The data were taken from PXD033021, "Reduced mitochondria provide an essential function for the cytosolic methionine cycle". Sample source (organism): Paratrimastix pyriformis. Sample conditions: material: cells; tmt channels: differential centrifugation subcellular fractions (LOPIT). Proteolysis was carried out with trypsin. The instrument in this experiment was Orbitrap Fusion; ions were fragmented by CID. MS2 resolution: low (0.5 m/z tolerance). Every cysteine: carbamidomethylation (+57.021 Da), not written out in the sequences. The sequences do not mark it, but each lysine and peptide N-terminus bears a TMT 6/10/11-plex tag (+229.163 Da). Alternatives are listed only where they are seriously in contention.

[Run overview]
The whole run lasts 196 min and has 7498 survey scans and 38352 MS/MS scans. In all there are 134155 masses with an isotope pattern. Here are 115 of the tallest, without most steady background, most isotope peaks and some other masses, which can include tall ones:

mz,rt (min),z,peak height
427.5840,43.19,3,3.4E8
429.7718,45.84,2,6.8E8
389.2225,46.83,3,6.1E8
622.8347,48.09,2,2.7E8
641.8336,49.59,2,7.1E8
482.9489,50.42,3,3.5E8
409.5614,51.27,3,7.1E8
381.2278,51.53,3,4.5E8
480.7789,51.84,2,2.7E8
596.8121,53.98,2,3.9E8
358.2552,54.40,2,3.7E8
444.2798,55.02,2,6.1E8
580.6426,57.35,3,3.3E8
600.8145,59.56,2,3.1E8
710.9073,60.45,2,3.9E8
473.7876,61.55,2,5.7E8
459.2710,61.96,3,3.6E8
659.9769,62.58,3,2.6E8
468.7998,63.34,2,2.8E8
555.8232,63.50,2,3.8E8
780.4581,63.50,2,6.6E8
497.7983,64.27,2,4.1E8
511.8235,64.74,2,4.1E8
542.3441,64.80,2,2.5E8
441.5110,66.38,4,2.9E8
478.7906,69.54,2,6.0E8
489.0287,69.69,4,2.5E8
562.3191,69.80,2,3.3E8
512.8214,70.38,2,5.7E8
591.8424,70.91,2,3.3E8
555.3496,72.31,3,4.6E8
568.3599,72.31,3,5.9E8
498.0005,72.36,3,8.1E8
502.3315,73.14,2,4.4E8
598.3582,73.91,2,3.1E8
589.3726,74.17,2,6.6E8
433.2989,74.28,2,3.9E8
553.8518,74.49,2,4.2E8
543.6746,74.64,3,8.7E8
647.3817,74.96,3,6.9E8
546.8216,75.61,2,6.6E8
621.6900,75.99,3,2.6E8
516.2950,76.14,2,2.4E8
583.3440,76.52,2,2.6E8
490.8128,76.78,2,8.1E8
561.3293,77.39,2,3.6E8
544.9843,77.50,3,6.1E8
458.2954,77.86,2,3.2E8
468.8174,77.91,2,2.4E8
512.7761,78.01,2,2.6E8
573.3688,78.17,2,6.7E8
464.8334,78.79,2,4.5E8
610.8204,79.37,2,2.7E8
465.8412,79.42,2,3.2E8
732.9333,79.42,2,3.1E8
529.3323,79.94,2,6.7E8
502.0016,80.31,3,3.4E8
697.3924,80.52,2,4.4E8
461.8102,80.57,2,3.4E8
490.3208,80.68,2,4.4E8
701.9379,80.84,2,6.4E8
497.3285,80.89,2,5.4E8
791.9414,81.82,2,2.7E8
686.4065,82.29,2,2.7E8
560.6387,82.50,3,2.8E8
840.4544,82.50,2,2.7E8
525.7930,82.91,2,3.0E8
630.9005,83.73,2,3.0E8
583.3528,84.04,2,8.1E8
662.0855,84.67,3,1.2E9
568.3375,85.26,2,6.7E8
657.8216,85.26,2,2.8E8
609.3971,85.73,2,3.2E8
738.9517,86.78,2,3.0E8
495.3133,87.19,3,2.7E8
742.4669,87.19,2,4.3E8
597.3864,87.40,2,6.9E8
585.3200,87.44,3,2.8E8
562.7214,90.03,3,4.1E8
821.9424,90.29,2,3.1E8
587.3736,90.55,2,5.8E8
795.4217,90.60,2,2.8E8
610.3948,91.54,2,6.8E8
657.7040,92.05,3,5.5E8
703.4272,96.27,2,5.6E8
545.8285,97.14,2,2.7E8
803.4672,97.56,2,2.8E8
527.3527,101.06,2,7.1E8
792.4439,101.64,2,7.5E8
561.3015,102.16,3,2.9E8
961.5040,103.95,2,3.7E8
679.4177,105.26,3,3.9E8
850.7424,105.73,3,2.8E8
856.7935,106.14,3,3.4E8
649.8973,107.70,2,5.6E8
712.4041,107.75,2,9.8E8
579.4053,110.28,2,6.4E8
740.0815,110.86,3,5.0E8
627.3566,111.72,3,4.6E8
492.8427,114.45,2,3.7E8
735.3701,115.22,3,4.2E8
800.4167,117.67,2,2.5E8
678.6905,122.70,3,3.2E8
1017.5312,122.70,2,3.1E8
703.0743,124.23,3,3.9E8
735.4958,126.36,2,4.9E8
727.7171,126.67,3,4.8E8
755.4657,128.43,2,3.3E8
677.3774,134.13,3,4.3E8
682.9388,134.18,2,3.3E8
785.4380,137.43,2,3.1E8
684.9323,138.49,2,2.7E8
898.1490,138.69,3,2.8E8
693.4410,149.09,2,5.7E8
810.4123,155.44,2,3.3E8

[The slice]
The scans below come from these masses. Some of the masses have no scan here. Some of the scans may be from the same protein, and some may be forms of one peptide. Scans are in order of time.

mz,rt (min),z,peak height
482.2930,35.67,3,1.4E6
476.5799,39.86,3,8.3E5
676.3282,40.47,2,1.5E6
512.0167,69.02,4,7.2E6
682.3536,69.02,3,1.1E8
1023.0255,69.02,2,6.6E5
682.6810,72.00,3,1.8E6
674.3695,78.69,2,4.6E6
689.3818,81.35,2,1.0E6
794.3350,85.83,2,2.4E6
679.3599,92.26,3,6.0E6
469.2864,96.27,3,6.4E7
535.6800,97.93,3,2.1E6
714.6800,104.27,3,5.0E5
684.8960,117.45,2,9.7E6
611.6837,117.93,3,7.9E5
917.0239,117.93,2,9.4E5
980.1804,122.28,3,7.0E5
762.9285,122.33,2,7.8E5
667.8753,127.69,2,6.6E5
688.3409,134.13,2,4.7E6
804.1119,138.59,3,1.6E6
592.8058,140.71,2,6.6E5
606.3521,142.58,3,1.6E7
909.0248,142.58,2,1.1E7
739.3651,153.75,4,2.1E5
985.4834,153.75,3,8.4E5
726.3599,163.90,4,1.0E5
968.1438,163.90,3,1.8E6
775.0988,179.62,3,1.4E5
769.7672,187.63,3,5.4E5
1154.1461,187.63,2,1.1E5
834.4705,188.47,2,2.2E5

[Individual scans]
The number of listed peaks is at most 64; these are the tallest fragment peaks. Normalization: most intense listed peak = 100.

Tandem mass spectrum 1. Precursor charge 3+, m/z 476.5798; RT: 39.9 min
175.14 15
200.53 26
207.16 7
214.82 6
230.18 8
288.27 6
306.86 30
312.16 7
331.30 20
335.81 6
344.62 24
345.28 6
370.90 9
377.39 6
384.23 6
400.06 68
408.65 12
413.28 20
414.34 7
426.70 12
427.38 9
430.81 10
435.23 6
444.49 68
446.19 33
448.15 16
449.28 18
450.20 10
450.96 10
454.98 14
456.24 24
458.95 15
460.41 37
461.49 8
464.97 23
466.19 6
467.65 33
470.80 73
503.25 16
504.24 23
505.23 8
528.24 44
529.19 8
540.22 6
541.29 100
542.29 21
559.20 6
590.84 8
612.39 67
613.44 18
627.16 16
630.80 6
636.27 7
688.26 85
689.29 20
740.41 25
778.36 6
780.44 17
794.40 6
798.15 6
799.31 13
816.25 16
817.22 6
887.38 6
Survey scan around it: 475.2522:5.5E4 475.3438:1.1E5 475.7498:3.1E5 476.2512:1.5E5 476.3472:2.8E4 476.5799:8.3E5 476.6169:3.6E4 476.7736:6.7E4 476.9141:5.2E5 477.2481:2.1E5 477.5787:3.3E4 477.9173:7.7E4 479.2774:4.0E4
Fragment matches: y1 175.14, y2 312.16, y3 413.28, y3++ 207.16, y4 528.24, y5 688.26, y5++ 344.62, y6 816.25, y6++ 408.65, y7 887.38, y7++ 444.49, b1 331.30, b3 541.29, b4 612.39, b4++ 306.86, b5 740.41, b5++ 370.90, b9++ 627.16, y6-NH3 799.31, y7-H2O++ 435.23, y9-H2O++ 540.22, precursor-H2O+++ 470.80, y3 isotope 414.34, y4 isotope 529.19, b3 isotope 542.29, b4 isotope 613.44, y5 isotope 689.29, y6 isotope 817.22
Sequences that fit:
  TPLAQCDTHR	near certain, 99%

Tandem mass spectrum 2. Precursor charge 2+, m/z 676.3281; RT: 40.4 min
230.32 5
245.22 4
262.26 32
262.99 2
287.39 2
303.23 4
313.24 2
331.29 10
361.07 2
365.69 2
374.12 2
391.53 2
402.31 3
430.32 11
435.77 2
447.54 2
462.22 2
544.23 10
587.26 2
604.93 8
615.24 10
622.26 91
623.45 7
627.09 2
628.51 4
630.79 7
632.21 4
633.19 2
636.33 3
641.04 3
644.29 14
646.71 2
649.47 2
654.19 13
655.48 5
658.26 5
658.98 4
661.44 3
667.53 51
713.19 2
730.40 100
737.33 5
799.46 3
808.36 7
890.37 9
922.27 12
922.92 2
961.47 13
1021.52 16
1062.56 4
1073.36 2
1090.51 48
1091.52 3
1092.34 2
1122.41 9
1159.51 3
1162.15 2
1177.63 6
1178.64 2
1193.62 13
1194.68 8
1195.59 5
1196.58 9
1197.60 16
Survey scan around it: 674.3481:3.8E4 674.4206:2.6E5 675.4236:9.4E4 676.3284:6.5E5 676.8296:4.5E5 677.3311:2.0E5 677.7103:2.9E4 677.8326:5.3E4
Fragment matches: y2 262.26, y4 462.22, y5 622.26, y6 737.33, y7 808.36, y8 922.27, y9 1021.52, b1 331.29, b2 430.32, b3 544.23, b4 615.24, b5 730.40, b6 890.37, b7 961.47, b8 1090.51, b9 1177.63, y2-NH3 245.22, b9-H2O 1159.51, a1 303.23, a2 402.31, a8 1062.56, precursor-H2O++ 667.53, y5 isotope 623.45, b8 isotope 1091.52, b9 isotope 1178.64
Sequences that fit:
  TVNADCAESR	near certain, 99%

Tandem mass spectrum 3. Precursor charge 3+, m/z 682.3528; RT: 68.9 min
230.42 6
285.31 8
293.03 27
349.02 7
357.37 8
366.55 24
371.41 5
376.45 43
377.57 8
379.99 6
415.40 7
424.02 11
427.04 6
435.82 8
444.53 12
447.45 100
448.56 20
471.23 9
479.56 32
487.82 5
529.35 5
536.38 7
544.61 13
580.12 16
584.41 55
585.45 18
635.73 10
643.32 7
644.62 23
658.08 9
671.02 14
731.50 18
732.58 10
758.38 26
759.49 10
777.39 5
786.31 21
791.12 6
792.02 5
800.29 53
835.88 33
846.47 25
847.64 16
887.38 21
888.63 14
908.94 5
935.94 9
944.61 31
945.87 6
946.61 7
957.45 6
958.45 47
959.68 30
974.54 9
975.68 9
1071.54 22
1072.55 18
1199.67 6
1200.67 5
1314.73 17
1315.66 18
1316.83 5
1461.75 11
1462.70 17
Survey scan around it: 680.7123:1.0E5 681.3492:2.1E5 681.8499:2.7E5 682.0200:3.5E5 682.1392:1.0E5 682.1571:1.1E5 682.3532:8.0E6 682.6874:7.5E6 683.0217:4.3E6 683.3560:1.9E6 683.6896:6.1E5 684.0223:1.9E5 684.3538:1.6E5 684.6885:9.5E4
Fragment matches: y1 376.45, y2 447.45, y3 584.41, y4 731.50, y4++ 366.55, y5 846.47, y6 974.54, y6++ 487.82, y8++ 580.12, y9++ 644.62, b2 415.40, b3 529.35, b4 643.32, b5 758.38, b6 887.38, b7 958.45, b7++ 479.56, b8 1071.54, b8++ 536.38, b9 1199.67, b10 1314.73, b10++ 658.08, b11 1461.75, b12++ 800.29, b13++ 835.88, y6-NH3 957.45, b12-H2O++ 791.12, y5++ or y9-H2O+++ 424.02, y7++ or y12+++ 544.61, y1 isotope 377.57, y2 isotope 448.56, y3 isotope 585.45, y4 isotope 732.58, b5 isotope 759.49, y5 isotope 847.64, b8 isotope 1072.55, b9 isotope 1200.67
Sequences that fit:
  GQNNDEALQDFHAK	near certain, 99%

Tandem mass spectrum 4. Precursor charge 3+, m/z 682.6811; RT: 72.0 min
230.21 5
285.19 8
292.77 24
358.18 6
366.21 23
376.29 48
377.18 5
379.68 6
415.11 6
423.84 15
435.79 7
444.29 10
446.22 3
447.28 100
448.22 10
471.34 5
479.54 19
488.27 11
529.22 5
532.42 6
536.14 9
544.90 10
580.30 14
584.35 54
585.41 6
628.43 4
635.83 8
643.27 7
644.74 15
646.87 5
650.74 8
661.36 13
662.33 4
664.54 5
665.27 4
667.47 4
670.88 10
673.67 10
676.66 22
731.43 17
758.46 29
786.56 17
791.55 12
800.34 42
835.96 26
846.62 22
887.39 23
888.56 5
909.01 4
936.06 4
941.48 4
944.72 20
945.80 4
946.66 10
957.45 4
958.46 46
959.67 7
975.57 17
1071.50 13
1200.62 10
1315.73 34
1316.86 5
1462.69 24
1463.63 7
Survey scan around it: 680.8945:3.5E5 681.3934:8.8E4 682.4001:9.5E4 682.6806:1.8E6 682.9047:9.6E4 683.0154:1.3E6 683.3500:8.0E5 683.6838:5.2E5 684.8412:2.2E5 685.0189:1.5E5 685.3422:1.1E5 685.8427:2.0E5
Against scan 3, this peptide measures about 0.98 Da heavier. The peaks in common include that scan's y2, y3, y4, y4++, y5, y6++, y8++ and y9++.
Fragment matches: y1 376.29, y2 447.28, y3 584.35, y3++ 292.77, y4 731.43, y4++ 366.21, y5 846.62, y5++ 423.84, y6 975.57, y6++ 488.27, y8++ 580.30, y9++ 644.74, b3 529.22, b4 643.27, b5 758.46, b5++ 379.68, b6 887.39, b6++ 444.29, b7 958.46, b8 1071.50, b9 1200.62, b10 1315.73, b11 1462.69, b12++ 800.34, b13++ 835.96, y6-H2O 957.45, y9-H2O++ 635.83, b7-NH3 941.48, b12-H2O++ 791.55, b8++ or y7-H2O++ 536.14, y7++ or y12+++ 544.90, precursor-H2O+++ 676.66, y1 isotope 377.18, y2 isotope 448.22, y3 isotope 585.41, b6 isotope 888.56, b10 isotope 1316.86, b11 isotope 1463.63
Sequences that fit:
  GQNNDEALQ(deam)DFHAK	near certain, 99%

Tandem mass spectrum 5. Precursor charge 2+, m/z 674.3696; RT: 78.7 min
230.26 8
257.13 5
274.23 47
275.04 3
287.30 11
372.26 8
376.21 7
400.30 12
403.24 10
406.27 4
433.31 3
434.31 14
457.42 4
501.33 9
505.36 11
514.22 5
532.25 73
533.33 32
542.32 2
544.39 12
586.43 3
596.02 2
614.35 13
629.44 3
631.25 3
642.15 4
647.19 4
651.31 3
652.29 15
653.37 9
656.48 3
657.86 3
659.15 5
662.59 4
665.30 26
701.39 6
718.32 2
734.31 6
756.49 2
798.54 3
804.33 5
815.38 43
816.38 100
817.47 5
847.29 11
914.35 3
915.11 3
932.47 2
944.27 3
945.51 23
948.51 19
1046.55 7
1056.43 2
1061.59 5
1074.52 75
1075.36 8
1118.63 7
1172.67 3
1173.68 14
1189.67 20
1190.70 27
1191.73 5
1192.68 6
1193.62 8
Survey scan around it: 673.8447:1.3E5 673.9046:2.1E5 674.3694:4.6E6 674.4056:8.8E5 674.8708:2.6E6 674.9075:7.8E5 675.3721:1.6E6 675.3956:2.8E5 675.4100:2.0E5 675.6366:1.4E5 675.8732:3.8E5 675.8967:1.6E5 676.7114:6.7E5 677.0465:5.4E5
Fragment matches: y2 274.23, y3 403.24, y4 532.25, y6 734.31, y7 847.29, y8 948.51, y9 1061.59, b1 287.30, b2 400.30, b3 501.33, b4 614.35, b5 701.39, b6 816.38, b7 945.51, b8 1074.52, b9 1173.68, y2-NH3 257.13, y4-H2O 514.22, b6-H2O 798.54, a2 372.26, a4 586.43, a8 1046.55, precursor-H2O++ 665.30, y4 isotope 533.33, b6 isotope 817.47, b8 isotope 1075.36
Sequences that fit:
  GITLSDEEVR	near certain, 99%

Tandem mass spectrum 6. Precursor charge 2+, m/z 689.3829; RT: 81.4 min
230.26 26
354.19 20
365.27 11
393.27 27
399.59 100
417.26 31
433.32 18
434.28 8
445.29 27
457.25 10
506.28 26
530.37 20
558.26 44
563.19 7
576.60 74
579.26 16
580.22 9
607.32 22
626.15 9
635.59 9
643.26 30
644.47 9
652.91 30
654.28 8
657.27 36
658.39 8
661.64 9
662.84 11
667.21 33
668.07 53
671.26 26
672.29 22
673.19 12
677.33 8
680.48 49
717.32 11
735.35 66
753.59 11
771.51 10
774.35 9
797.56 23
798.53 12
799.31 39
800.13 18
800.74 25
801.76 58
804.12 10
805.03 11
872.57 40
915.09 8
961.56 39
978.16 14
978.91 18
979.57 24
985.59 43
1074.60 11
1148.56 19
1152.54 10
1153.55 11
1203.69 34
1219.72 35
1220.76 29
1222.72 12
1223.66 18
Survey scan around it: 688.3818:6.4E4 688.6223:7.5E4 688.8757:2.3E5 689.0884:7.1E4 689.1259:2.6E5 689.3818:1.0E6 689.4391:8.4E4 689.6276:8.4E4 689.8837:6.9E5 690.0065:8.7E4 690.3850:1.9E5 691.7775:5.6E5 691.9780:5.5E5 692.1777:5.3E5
Fragment matches: y3 417.26, y5 643.26, y6 771.51, y7 872.57, y8 985.59, b1 393.27, b2 506.28, b3 607.32, b4 735.35, b6 961.56, b7 1074.60, b8 1203.69, a1 365.27, precursor-H2O++ 680.48
Sequences that fit:
  YLTQPELER	near certain, 99%

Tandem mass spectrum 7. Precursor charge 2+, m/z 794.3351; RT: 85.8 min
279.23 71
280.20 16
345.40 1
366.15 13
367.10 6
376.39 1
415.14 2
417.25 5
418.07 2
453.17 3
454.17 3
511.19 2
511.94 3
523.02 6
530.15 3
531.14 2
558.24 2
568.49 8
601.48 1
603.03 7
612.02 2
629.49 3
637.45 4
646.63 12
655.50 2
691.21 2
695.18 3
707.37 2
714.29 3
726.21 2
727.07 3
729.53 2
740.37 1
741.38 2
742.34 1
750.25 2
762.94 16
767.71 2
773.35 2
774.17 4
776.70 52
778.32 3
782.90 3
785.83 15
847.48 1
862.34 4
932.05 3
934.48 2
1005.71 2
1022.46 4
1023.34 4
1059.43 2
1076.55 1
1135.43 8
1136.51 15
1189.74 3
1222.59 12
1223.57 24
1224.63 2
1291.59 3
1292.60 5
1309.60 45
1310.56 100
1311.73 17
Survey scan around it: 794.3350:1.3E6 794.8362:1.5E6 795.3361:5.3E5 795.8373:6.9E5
Fragment matches: y2 279.23, y3 366.15, y4 453.17, b6 862.34, b7 1022.46, b8 1135.43, b9 1222.59, b10 1309.60, b10-H2O 1291.59, b10-NH3 1292.60
Sequences that fit:
  NADCGDCLSSPY	near certain, 99%

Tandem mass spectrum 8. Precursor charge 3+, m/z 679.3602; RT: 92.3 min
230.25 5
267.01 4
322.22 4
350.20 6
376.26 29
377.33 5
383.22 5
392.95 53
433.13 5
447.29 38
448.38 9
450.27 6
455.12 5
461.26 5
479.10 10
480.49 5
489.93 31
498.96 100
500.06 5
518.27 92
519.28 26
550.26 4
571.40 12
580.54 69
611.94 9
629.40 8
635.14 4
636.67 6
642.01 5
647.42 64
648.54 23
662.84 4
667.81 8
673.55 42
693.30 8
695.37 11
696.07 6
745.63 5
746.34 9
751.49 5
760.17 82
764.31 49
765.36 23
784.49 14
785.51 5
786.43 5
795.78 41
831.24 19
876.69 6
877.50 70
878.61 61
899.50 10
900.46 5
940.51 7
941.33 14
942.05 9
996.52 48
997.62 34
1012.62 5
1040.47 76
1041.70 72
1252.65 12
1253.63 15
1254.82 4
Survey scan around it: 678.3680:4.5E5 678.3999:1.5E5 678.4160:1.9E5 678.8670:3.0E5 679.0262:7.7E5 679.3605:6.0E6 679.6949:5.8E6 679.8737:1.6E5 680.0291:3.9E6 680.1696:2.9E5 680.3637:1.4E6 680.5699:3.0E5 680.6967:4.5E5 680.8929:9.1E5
Fragment matches: y1 376.26, y2 447.29, y3 518.27, y4 647.42, y5 784.49, y5++ 392.95, y6 899.50, y7 996.52, y7++ 498.96, y8++ 580.54, b2 450.27, b4 693.30, b5 764.31, b6 877.50, b7 1040.47, b9 1252.65, b10++ 695.37, b11++ 760.17, b12++ 795.78, b13++ 831.24, y4-H2O 629.40, y8-H2O++ 571.40, b5-H2O 746.34, b12-H2O++ 786.43, precursor-H2O+++ 673.55, y1 isotope 377.33, y2 isotope 448.38, y3 isotope 519.28, y4 isotope 648.54, y5 isotope 785.51, y6 isotope 900.46, y7 isotope 997.62
Sequences that fit:
  GYGWAIYPDHEAAK	near certain, 99%

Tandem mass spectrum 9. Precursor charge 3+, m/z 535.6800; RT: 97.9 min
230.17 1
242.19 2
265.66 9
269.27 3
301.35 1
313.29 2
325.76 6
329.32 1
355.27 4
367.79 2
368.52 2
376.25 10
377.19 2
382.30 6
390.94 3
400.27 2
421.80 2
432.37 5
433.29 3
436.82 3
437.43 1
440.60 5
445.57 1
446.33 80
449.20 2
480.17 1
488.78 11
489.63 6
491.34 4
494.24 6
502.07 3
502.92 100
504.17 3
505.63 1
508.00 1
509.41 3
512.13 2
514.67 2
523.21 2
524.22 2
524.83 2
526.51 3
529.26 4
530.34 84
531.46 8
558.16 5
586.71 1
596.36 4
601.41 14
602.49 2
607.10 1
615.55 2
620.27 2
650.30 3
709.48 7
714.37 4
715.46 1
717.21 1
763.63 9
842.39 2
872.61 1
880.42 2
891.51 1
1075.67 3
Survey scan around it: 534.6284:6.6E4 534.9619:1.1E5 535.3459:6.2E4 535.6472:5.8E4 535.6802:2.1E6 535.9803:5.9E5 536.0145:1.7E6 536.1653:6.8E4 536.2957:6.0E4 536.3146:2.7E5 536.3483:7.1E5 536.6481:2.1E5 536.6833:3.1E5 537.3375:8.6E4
Fragment matches: y1 376.25, y3 530.34, y3++ 265.66, y4 601.41, y5 714.37, y6++ 421.80, b2 400.27, b3++ 269.27, b4 650.30, b4++ 325.76, b5 763.63, b6++ 446.33, b7++ 502.92, b8 1075.67, a3 509.41, y1 isotope 377.19, y3 isotope 531.46, y4 isotope 602.49, y5 isotope 715.46
Sequences that fit:
  VAHLLQLAPGK	near certain, 99%

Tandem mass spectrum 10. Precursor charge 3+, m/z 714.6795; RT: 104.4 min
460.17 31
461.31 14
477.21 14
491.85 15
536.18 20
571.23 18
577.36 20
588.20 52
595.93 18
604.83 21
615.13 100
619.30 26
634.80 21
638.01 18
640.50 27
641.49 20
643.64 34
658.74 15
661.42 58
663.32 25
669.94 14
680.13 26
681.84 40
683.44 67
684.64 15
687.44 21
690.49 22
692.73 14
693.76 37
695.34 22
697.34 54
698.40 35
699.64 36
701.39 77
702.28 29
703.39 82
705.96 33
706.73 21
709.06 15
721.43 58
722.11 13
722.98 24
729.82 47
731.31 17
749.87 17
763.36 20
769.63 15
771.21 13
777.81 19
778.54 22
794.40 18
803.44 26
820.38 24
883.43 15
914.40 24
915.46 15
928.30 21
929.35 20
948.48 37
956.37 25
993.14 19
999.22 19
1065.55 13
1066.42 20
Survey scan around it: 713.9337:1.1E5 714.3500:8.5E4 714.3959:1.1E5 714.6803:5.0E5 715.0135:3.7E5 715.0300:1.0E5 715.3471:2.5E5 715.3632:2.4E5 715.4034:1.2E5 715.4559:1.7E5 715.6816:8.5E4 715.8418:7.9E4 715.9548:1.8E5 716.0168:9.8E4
Fragment matches: y4 460.17, y5 588.20, y6 701.39, y8 914.40, y12++ 690.49, b3 577.36, b5 763.36, b6 820.38, b8 1065.55, b9++ 615.13, b11++ 721.43, b12++ 777.81, y6 isotope 702.28, y8 isotope 915.46
Sequences that fit:
  AEFGEGMNYNVLQNNGR	near certain, 99%

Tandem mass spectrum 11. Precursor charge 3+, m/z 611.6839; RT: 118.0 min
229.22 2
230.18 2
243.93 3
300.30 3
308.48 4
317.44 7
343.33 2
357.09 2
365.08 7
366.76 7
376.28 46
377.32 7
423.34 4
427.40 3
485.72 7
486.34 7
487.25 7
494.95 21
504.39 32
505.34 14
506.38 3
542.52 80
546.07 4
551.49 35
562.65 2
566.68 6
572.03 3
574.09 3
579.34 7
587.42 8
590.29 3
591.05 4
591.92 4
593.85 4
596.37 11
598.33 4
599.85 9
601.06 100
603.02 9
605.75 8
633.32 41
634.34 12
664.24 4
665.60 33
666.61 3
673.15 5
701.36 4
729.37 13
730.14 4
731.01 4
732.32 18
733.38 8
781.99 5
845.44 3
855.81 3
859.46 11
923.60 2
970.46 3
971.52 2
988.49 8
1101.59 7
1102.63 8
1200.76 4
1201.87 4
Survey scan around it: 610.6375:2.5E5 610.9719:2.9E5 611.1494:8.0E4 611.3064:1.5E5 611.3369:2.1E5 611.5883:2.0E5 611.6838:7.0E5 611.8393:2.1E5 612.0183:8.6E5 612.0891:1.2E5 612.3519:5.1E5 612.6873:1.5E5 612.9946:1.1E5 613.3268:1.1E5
Fragment matches: y1 376.28, y2 504.39, y3 633.32, y4 732.32, y4++ 366.76, y5 845.44, b1 343.33, b4 701.36, b6 988.49, b6++ 494.95, b7 1101.59, b7++ 551.49, b8 1200.76, b8++ 601.06, b9++ 665.60, b10++ 729.37, y2-NH3 487.25, b6-H2O 970.46, b7-H2O++ 542.52, a5 859.46, y1 isotope 377.32, y2 isotope 505.34, y3 isotope 634.34, y4 isotope 733.38
Sequences that fit:
  LPNM(ox)WTLVEQK	near certain, 99%

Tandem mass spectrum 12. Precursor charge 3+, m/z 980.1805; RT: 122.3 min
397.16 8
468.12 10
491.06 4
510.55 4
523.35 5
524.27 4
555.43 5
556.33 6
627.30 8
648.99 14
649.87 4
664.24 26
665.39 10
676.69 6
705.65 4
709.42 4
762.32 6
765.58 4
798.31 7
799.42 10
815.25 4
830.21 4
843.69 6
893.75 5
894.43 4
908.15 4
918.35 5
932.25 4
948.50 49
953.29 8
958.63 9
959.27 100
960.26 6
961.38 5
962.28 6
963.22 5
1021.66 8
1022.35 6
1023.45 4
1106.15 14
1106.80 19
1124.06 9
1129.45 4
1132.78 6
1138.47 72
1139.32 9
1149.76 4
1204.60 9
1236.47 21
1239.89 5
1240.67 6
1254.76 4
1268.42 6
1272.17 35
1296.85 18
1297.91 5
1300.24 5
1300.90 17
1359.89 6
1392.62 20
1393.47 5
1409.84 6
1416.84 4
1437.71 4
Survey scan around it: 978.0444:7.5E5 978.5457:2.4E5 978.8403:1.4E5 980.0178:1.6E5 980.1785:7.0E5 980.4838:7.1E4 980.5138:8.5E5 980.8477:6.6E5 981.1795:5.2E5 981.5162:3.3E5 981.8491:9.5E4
Fragment matches: y4 397.16, y5 468.12, y7 664.24, y8 1021.66, y9 1149.76, y10 1296.85, y11 1409.84, y13++ 843.69, y14++ 908.15, b6 762.32, b16++ 959.27, b17++ 1138.47, b20++ 1272.17, b21++ 1300.24, b8-H2O 962.28, y10++ or b5 648.99, b19++ or b11-NH3 1236.47, b23++ or y11-NH3 1392.62, y7 isotope 665.39, y10 isotope 1297.91
Sequences that fit:
  AGSM(ox)GIMSGSEYLIFQKPVAGPSH	likely, 80%
  AGSMGIM(ox)SGSEYLIFQKPVAGPSH	long shot, 20%
Too few site-determining ions to place the modification firmly.

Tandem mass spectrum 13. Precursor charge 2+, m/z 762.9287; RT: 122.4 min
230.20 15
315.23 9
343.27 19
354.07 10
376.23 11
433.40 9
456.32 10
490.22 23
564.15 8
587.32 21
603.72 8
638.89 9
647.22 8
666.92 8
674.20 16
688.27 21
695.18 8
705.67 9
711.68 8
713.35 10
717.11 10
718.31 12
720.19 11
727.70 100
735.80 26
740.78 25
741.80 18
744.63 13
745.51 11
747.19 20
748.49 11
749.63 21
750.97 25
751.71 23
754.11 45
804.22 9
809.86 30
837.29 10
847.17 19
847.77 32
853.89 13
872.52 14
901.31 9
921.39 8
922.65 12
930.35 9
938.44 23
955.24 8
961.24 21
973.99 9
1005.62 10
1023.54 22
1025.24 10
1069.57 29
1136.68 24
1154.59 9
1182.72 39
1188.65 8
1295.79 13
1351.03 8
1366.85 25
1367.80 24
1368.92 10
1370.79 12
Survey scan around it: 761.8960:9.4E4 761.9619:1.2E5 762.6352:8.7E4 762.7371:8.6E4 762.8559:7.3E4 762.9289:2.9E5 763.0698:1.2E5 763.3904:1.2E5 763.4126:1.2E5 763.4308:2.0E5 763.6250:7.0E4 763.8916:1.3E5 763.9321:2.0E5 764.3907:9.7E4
Fragment matches: y6 674.20, y7 837.29, y8 938.44, y9 1069.57, y10 1182.72, b1 343.27, b2 456.32, b3 587.32, b4 688.27, b6 922.65, b7 1023.54, b8 1154.59, y8-NH3 921.39, b7-H2O 1005.62, b8-H2O 1136.68, a1 315.23, precursor-H2O++ 754.11
Sequences that fit:
  LLMTYATMPVR	near certain, 99%

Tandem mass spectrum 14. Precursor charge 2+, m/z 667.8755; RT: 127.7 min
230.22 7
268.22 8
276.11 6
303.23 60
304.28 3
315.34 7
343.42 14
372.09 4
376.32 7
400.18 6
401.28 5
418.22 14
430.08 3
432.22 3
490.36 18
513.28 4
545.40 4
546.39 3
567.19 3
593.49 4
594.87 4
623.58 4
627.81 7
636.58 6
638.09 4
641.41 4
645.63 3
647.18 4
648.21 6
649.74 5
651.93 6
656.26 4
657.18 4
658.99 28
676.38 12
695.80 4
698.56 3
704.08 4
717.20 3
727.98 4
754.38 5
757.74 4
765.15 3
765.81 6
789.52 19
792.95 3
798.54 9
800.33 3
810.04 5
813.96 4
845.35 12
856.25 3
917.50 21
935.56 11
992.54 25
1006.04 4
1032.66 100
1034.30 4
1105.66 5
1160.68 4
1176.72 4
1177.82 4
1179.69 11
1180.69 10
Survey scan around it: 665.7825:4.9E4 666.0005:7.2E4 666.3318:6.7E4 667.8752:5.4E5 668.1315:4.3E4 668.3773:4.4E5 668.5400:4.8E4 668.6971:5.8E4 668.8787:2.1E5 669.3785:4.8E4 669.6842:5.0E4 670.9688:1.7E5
Fragment matches: y3 303.23, y4 418.22, y7 845.35, y8 992.54, b1 343.42, b2 490.36, b3 676.38, b4 789.52, b5 917.50, b6 1032.66, b8 1160.68, y4-H2O 400.18, y6-H2O 641.41, a1 315.34, precursor-H2O++ 658.99
Sequences that fit:
  LFWLQN(deam)GAR	near certain, 99%

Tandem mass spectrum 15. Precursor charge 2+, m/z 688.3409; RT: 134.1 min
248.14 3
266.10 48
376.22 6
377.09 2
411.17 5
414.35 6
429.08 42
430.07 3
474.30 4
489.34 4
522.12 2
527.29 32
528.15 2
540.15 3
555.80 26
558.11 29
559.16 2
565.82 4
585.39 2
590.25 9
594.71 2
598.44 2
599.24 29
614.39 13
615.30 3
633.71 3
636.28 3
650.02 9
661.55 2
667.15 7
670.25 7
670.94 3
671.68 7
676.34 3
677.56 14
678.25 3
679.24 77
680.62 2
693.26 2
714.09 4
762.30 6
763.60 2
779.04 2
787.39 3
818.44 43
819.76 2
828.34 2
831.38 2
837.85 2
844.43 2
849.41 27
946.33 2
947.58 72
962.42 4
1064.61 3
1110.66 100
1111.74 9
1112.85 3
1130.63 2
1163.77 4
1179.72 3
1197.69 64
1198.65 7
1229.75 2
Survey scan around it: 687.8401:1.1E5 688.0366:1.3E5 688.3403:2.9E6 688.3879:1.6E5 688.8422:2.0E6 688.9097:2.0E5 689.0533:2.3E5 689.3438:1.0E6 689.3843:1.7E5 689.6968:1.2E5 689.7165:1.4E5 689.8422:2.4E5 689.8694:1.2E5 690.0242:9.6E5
Fragment matches: y2 266.10, y3 429.08, y4 558.11, y6 762.30, y7 849.41, y8 962.42, b2 414.35, b3 527.29, b4 614.39, b6 818.44, b7 947.58, b8 1110.66, b9 1197.69, y2-H2O 248.14, y3-H2O 411.17, y4-H2O 540.15, b9-H2O 1179.72, precursor-H2O++ 679.24, y3 isotope 430.07, b3 isotope 528.15, y4 isotope 559.16, b4 isotope 615.30, b8 isotope 1111.74, b9 isotope 1198.65
Sequences that fit:
  ALISGFEYSC	near certain, 99%

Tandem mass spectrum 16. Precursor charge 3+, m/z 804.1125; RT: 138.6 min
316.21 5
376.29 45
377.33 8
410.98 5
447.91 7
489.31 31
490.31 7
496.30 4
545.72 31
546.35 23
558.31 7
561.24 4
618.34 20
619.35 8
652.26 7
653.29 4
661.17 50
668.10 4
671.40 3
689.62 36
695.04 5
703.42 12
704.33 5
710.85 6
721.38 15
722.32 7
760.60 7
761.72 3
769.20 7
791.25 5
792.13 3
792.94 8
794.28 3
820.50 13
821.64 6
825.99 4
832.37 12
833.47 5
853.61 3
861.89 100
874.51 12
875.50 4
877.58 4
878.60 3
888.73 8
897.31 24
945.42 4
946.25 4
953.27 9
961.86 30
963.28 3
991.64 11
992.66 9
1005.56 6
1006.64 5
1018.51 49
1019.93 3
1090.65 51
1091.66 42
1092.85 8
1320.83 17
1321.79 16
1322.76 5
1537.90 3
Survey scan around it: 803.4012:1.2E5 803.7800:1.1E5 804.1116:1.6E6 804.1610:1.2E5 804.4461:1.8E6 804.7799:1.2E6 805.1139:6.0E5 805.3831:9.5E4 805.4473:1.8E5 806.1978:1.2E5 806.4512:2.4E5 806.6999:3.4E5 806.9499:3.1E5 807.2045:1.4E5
Fragment matches: y1 376.29, y2 489.31, y3 618.34, y4 689.62, y6 874.51, y7 1005.56, y10 1320.83, y10++ 661.17, b3 558.31, b4 721.38, b5 820.50, b6 877.58, b7 991.64, b8 1090.65, b10++ 668.10, b12++ 769.20, b13++ 825.99, b14++ 861.89, b15++ 897.31, b16++ 961.86, b17++ 1018.51, y4-H2O 671.40, a1 316.21, b11++ or b4-H2O 703.42, y1 isotope 377.33, y2 isotope 490.31, y3 isotope 619.35, b4 isotope 722.32, b5 isotope 821.64, y6 isotope 875.50, y7 isotope 1006.64, b8 isotope 1091.66, y10 isotope 1321.79
Sequences that fit:
  NTLYVGNVPFAMNAAELK	near certain, 99%

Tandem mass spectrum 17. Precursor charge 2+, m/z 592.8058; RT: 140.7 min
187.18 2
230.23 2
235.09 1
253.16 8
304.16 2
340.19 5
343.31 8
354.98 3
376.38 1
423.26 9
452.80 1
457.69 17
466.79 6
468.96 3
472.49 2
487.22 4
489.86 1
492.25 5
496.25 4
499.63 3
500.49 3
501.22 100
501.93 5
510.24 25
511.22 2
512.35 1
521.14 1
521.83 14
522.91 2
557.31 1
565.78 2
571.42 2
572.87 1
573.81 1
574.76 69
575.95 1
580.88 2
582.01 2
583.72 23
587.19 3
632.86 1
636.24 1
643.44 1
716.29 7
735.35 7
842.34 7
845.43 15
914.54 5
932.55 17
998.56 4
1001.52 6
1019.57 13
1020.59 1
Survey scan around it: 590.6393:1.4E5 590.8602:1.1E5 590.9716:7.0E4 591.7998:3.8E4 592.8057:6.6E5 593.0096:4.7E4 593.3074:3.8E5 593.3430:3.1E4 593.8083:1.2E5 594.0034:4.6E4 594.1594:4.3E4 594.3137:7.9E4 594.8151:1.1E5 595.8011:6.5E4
Fragment matches: y2 253.16, y3 340.19, y7 842.34, b1 343.31, b5 845.43, b6 932.55, b7 1019.57, b6-H2O 914.54, b7-H2O 1001.52, precursor-H2O++ 583.72, b7 isotope 1020.59
Sequences that fit:
  LPFEESSF	near certain, 99%

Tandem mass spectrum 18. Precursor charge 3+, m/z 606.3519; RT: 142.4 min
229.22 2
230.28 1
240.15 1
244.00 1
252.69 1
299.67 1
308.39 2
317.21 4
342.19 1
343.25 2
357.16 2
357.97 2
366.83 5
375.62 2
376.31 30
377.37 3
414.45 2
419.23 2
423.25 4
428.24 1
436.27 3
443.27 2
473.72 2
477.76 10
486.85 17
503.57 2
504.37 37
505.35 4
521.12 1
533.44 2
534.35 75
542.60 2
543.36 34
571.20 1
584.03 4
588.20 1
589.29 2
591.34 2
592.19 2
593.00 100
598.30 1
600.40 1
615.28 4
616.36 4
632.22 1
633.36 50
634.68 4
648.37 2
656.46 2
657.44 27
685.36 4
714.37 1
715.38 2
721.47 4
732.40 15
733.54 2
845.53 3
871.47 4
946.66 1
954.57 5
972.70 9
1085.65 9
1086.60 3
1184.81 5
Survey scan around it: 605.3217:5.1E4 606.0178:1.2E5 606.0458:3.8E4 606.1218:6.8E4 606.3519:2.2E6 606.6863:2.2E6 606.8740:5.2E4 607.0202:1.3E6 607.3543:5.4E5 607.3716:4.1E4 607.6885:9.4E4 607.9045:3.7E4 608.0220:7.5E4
Relative to scan 11, this peptide measures about 16.00 Da lighter. The peaks in common include scan 11's y1, y2, y3, y4, y4++ and y5. Shifted by that mass, divided by the ion's charge: scan 11's b4 to 685.36, b6 to 972.70, b6++ to 486.85, b7 to 1085.65, b7++ to 543.36.
Fragment matches: y1 376.31, y2 504.37, y3 633.36, y3++ 317.21, y4 732.40, y4++ 366.83, y5 845.53, y5++ 423.25, y6++ 473.72, b4 685.36, b5 871.47, b5++ 436.27, b6 972.70, b6++ 486.85, b7 1085.65, b7++ 543.36, b8 1184.81, b8++ 593.00, b10++ 721.47, y3-NH3 616.36, y4-NH3 715.38, b6-H2O 954.57, b6-H2O++ 477.76, b7-H2O++ 534.35, b8-H2O++ 584.03, b9-H2O++ 648.37, b9++ or a4 657.44, y1 isotope 377.37, y2 isotope 505.35, y4 isotope 733.54, b7 isotope 1086.60
Sequences that fit:
  LPNMWTLVEQK	near certain, 99%

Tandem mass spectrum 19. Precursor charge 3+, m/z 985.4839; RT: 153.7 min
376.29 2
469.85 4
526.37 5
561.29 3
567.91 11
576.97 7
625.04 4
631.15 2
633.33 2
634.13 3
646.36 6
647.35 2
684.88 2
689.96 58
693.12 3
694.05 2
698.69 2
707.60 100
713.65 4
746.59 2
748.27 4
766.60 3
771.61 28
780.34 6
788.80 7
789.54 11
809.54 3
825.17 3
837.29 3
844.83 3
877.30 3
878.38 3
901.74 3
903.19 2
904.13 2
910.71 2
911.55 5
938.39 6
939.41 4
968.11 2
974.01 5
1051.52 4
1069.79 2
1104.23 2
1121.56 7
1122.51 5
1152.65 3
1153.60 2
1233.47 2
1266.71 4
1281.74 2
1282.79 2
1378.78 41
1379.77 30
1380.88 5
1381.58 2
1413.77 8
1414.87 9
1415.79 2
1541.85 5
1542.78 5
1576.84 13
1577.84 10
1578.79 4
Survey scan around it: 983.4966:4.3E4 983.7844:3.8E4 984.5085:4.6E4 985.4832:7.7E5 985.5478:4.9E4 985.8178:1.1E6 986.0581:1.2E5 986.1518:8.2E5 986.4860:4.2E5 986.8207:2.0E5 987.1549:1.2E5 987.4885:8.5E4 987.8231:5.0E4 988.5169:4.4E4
Fragment matches: y1 376.29, y4 748.27, y5 877.30, y7 1121.56, y7++ 561.29, y9 1378.78, y9++ 689.96, y10 1541.85, y10++ 771.61, y11++ 844.83, b4 646.36, b5 809.54, b6 938.39, b7 1051.52, b8 1152.65, b9 1266.71, b10 1413.77, b10++ 707.60, b11 1576.84, b16++ 1104.23, b8-H2O++ 567.91, b4 isotope 647.35, b6 isotope 939.41, y7 isotope 1122.51, b8 isotope 1153.60, y9 isotope 1379.77, y10 isotope 1542.78, b11 isotope 1577.84
Sequences that fit:
  TAPFYELTNFYPCPFEDEQK	near certain, 99%

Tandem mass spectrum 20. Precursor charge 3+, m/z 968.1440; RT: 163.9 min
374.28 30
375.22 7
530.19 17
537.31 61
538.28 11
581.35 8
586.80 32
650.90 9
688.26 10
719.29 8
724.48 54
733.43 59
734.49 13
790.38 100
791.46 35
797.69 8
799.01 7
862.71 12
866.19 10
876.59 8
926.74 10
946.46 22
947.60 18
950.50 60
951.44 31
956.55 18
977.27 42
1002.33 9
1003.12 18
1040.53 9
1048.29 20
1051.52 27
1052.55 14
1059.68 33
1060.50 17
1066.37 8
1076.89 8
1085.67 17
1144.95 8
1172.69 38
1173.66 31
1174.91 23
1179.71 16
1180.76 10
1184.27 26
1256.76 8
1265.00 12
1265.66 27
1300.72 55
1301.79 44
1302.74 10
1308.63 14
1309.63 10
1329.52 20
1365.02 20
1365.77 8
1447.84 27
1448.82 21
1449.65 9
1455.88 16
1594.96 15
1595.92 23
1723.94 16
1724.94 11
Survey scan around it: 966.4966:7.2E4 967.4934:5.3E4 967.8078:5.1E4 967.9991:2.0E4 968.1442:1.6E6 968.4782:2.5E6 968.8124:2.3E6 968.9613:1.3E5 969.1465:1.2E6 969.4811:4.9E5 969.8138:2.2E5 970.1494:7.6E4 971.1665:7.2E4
Fragment matches: y3 374.28, y4 537.31, y6 733.43, y7 790.38, y8 950.50, y9 1051.52, y10 1179.71, y11 1308.63, y14++ 866.19, b4 688.26, b6 946.46, b7 1059.68, b8 1172.69, b9 1300.72, b9++ 650.90, b10 1447.84, b10++ 724.48, b11 1594.96, b12 1723.94, b12++ 862.71, b13++ 926.74, b14++ 977.27, b16++ 1085.67, b19++ 1265.00, b20++ 1329.52, b21++ 1365.02, y3 isotope 375.22, y4 isotope 538.28, y6 isotope 734.49, y7 isotope 791.46, y8 isotope 951.44, y9 isotope 1052.55, b7 isotope 1060.50, b8 isotope 1173.66, y10 isotope 1180.76, b9 isotope 1301.79, y11 isotope 1309.63, b10 isotope 1448.82, b12 isotope 1724.94
Sequences that fit:
  EITDEELLQFFEQTCGPVYQAR	near certain, 99%

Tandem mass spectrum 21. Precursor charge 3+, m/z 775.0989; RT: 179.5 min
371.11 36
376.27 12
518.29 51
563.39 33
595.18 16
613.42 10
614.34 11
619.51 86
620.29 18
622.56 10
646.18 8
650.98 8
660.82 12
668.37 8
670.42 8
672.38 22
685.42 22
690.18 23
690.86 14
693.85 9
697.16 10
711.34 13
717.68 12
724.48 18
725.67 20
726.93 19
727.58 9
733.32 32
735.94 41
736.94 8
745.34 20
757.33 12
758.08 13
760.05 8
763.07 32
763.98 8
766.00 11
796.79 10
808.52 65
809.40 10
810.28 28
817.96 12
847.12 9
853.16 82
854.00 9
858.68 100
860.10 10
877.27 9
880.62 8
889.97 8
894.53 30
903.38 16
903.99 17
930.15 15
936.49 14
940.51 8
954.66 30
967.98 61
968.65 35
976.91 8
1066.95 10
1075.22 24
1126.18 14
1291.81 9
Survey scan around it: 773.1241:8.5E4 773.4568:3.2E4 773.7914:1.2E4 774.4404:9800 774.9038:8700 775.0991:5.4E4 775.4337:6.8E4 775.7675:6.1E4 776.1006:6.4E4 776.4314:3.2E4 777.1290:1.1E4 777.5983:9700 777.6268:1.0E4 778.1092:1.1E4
Fragment matches: y3 371.11, y4 518.29, y5 619.51, y6 690.18, y13++ 733.32, b4 614.34, b5 745.34, b6 858.68, b9++ 563.39, b12++ 735.94, b16++ 976.91, b18++ 1075.22, y6-H2O 672.38, y8-H2O 936.49, b12-H2O++ 726.93, b13-H2O++ 808.52, b15-H2O++ 894.53, b16-H2O++ 967.98, b14++ or y7 853.16
Sequences that fit:
  LASLMIPGLLMTYATM(ox)PVR	near certain, 99%

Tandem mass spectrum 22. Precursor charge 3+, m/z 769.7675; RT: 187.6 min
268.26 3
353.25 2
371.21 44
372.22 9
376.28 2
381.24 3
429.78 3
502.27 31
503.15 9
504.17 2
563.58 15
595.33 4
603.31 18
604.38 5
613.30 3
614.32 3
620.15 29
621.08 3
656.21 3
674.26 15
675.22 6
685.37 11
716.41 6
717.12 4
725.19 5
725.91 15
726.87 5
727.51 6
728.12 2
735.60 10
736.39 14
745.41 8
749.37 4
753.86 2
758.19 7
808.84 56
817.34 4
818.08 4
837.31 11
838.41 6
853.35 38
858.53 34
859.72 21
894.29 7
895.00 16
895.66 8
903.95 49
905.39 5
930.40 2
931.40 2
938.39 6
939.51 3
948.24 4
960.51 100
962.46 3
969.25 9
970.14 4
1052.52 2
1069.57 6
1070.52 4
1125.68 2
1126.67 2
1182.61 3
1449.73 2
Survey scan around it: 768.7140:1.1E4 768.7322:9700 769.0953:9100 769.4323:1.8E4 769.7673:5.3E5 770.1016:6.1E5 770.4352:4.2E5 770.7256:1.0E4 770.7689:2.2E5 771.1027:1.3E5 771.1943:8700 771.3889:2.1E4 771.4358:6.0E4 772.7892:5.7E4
Relative to scan 21, the neutral mass is about 15.99 Da lighter. Shared peaks include scan 21's b4, b5, b6, b9++, b12++ and y3. Shifted by that mass, divided by the ion's charge: scan 21's b16++ to 969.25, y4 to 502.27, y5 to 603.31, y6 to 674.26.
Fragment matches: y3 371.21, y4 502.27, y5 603.31, y6 674.26, y7 837.31, y9 1069.57, y10 1182.61, y13 1449.73, b4 614.32, b5 745.41, b6 858.53, b9 1125.68, b9++ 563.58, b10++ 620.15, b11++ 685.37, b12++ 736.39, b14++ 853.35, b16++ 969.25, y3-H2O 353.25, y13-H2O++ 716.41, b16-H2O++ 960.51, y16++ or b15++ 903.95, y3 isotope 372.22, y4 isotope 503.15, y5 isotope 604.38, y6 isotope 675.22, b6 isotope 859.72, y9 isotope 1070.52, b9 isotope 1126.67
Sequences that fit:
  LASLMIPGLLMTYATMPVR	near certain, 99%

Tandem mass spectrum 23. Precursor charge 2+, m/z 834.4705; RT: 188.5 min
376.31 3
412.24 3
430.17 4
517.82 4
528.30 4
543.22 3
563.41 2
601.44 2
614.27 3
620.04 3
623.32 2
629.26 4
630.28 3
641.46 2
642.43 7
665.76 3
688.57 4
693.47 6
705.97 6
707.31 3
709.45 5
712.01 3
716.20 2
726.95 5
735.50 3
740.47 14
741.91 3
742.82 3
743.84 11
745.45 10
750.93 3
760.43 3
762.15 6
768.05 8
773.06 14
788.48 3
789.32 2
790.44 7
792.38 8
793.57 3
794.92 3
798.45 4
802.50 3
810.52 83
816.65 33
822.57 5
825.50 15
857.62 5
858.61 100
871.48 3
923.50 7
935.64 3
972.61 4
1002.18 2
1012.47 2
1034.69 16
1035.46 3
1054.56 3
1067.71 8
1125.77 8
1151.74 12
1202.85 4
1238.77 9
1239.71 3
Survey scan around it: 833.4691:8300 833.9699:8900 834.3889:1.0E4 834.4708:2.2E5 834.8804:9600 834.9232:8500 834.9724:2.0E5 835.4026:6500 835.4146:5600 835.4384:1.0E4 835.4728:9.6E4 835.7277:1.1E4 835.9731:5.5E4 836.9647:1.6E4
Compared with scan 22, this peptide measures about 639.35 Da lighter. The peaks in common include that scan's b5, b6 and b9. Moved by the same mass: that scan's y9 to 430.17 (y3 here), y10 to 543.22 (y4 here), y13 to 810.52 (y7 here).
Fragment matches: y3 430.17, y4 543.22, y7 810.52, y8 923.50, y9 1054.56, b5 745.45, b6 858.61, b9 1125.77, b10 1238.77, y3-H2O 412.24, y7-H2O 792.38, precursor-H2O++ 825.50, y7-H2O isotope 793.57, b10 isotope 1239.71
Sequences that fit:
  LASLMIPGLLM(ox)TY	near certain, 99%

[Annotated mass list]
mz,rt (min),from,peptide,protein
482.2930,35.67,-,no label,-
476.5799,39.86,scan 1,TPLAQCDTHR,CRE-TAG-53 protein (A0ABQ8UND7)
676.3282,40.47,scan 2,TVNADCAESR,CRE-TAG-53 protein (A0ABQ8UND7)
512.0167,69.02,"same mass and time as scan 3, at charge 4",GQNNDEALQDFHAK,Sterol 4-C-methyltransferase strm-1 (A0ABQ8UBX8)
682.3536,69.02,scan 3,GQNNDEALQDFHAK,Sterol 4-C-methyltransferase strm-1 (A0ABQ8UBX8)
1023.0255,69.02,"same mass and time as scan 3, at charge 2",GQNNDEALQDFHAK,Sterol 4-C-methyltransferase strm-1 (A0ABQ8UBX8)
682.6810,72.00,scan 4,GQNNDEALQ(deam)DFHAK,Sterol 4-C-methyltransferase strm-1 (A0ABQ8UBX8)
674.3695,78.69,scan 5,GITLSDEEVR,Sterol 4-C-methyltransferase strm-1 (A0ABQ8UBX8)
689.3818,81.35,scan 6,YLTQPELER,Sterol 4-C-methyltransferase strm-1 (A0ABQ8UBX8)
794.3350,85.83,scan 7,NADCGDCLSSPY,CRE-TAG-53 protein (A0ABQ8UND7)
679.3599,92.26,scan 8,GYGWAIYPDHEAAK,RRM domain-containing protein (A0ABQ8UU42)
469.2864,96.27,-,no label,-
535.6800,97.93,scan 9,VAHLLQLAPGK,Sterol 4-C-methyltransferase strm-1 (A0ABQ8UBX8)
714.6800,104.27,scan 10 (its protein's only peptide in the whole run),AEFGEGMNYNVLQNNGR,HIT family protein 1 (A0ABQ8UCT7) (rests on one peptide)
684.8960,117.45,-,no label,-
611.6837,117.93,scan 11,LPNM(ox)WTLVEQK,CRE-TAG-53 protein (A0ABQ8UND7)
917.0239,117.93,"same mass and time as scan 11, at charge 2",LPNM(ox)WTLVEQK,CRE-TAG-53 protein (A0ABQ8UND7)
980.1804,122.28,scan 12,AGSM(ox)GIMSGSEYLIFQKPVAGPSH (site uncertain),Sterol 4-C-methyltransferase strm-1 (A0ABQ8UBX8)
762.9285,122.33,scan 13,LLMTYATMPVR,Uncharacterized protein (A0ABQ8UDY3)
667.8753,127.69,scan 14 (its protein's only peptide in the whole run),LFWLQN(deam)GAR,CBM20 domain-containing protein (A0ABQ8UPQ4) (rests on one peptide)
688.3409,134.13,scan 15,ALISGFEYSC,Sterol 4-C-methyltransferase strm-1 (A0ABQ8UBX8)
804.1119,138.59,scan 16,NTLYVGNVPFAMNAAELK,RRM domain-containing protein (A0ABQ8UU42)
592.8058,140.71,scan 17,LPFEESSF,Sterol 4-C-methyltransferase strm-1 (A0ABQ8UBX8)
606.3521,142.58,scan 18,LPNMWTLVEQK,CRE-TAG-53 protein (A0ABQ8UND7)
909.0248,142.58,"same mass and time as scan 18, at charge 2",LPNMWTLVEQK,CRE-TAG-53 protein (A0ABQ8UND7)
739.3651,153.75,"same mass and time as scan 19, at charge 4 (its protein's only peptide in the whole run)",TAPFYELTNFYPCPFEDEQK,CBM20 domain-containing protein (A0ABQ8UPQ4) (rests on one peptide)
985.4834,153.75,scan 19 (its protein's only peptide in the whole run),TAPFYELTNFYPCPFEDEQK,CBM20 domain-containing protein (A0ABQ8UPQ4) (rests on one peptide)
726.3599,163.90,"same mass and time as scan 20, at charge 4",EITDEELLQFFEQTCGPVYQAR,RRM domain-containing protein (A0ABQ8UU42)
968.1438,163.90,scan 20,EITDEELLQFFEQTCGPVYQAR,RRM domain-containing protein (A0ABQ8UU42)
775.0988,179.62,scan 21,LASLMIPGLLMTYATM(ox)PVR,Uncharacterized protein (A0ABQ8UDY3)
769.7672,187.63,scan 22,LASLMIPGLLMTYATMPVR,Uncharacterized protein (A0ABQ8UDY3)
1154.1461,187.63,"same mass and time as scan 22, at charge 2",LASLMIPGLLMTYATMPVR,Uncharacterized protein (A0ABQ8UDY3)
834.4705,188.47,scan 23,LASLMIPGLLM(ox)TY,Uncharacterized protein (A0ABQ8UDY3)

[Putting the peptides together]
- Scans 1, 2, 7, 11 and 18: 4 peptides of CRE-TAG-53 protein (PAPYR_2922, A0ABQ8UND7). These scans cover residues 18-28, 147-156, 451-462 and 550-559 of its 665 residues.
- Scans 3, 4, 5, 6, 9, 12, 15 and 17: 7 peptides of Sterol 4-C-methyltransferase strm-1 (PAPYR_9081, A0ABQ8UBX8). These scans cover residues 93-117, 143-152, 177-184, 195-203, 238-247 and 336-359 of its 359 residues.
- Scans 8, 16 and 20: 3 peptides of RRM domain-containing protein (PAPYR_634, A0ABQ8UU42). These scans cover residues 139-160, 209-226 and 252-265 of its 666 residues.
- Scans 13, 21, 22 and 23: 3 peptides of Uncharacterized protein (PAPYR_6968, A0ABQ8UDY3). These scans cover residues 126-144 of its 236 residues.
- Scans 14 and 19: 2 peptides of CBM20 domain-containing protein (PAPYR_2620, A0ABQ8UPQ4). These scans cover residues 75-83 and 138-157 of its 762 residues.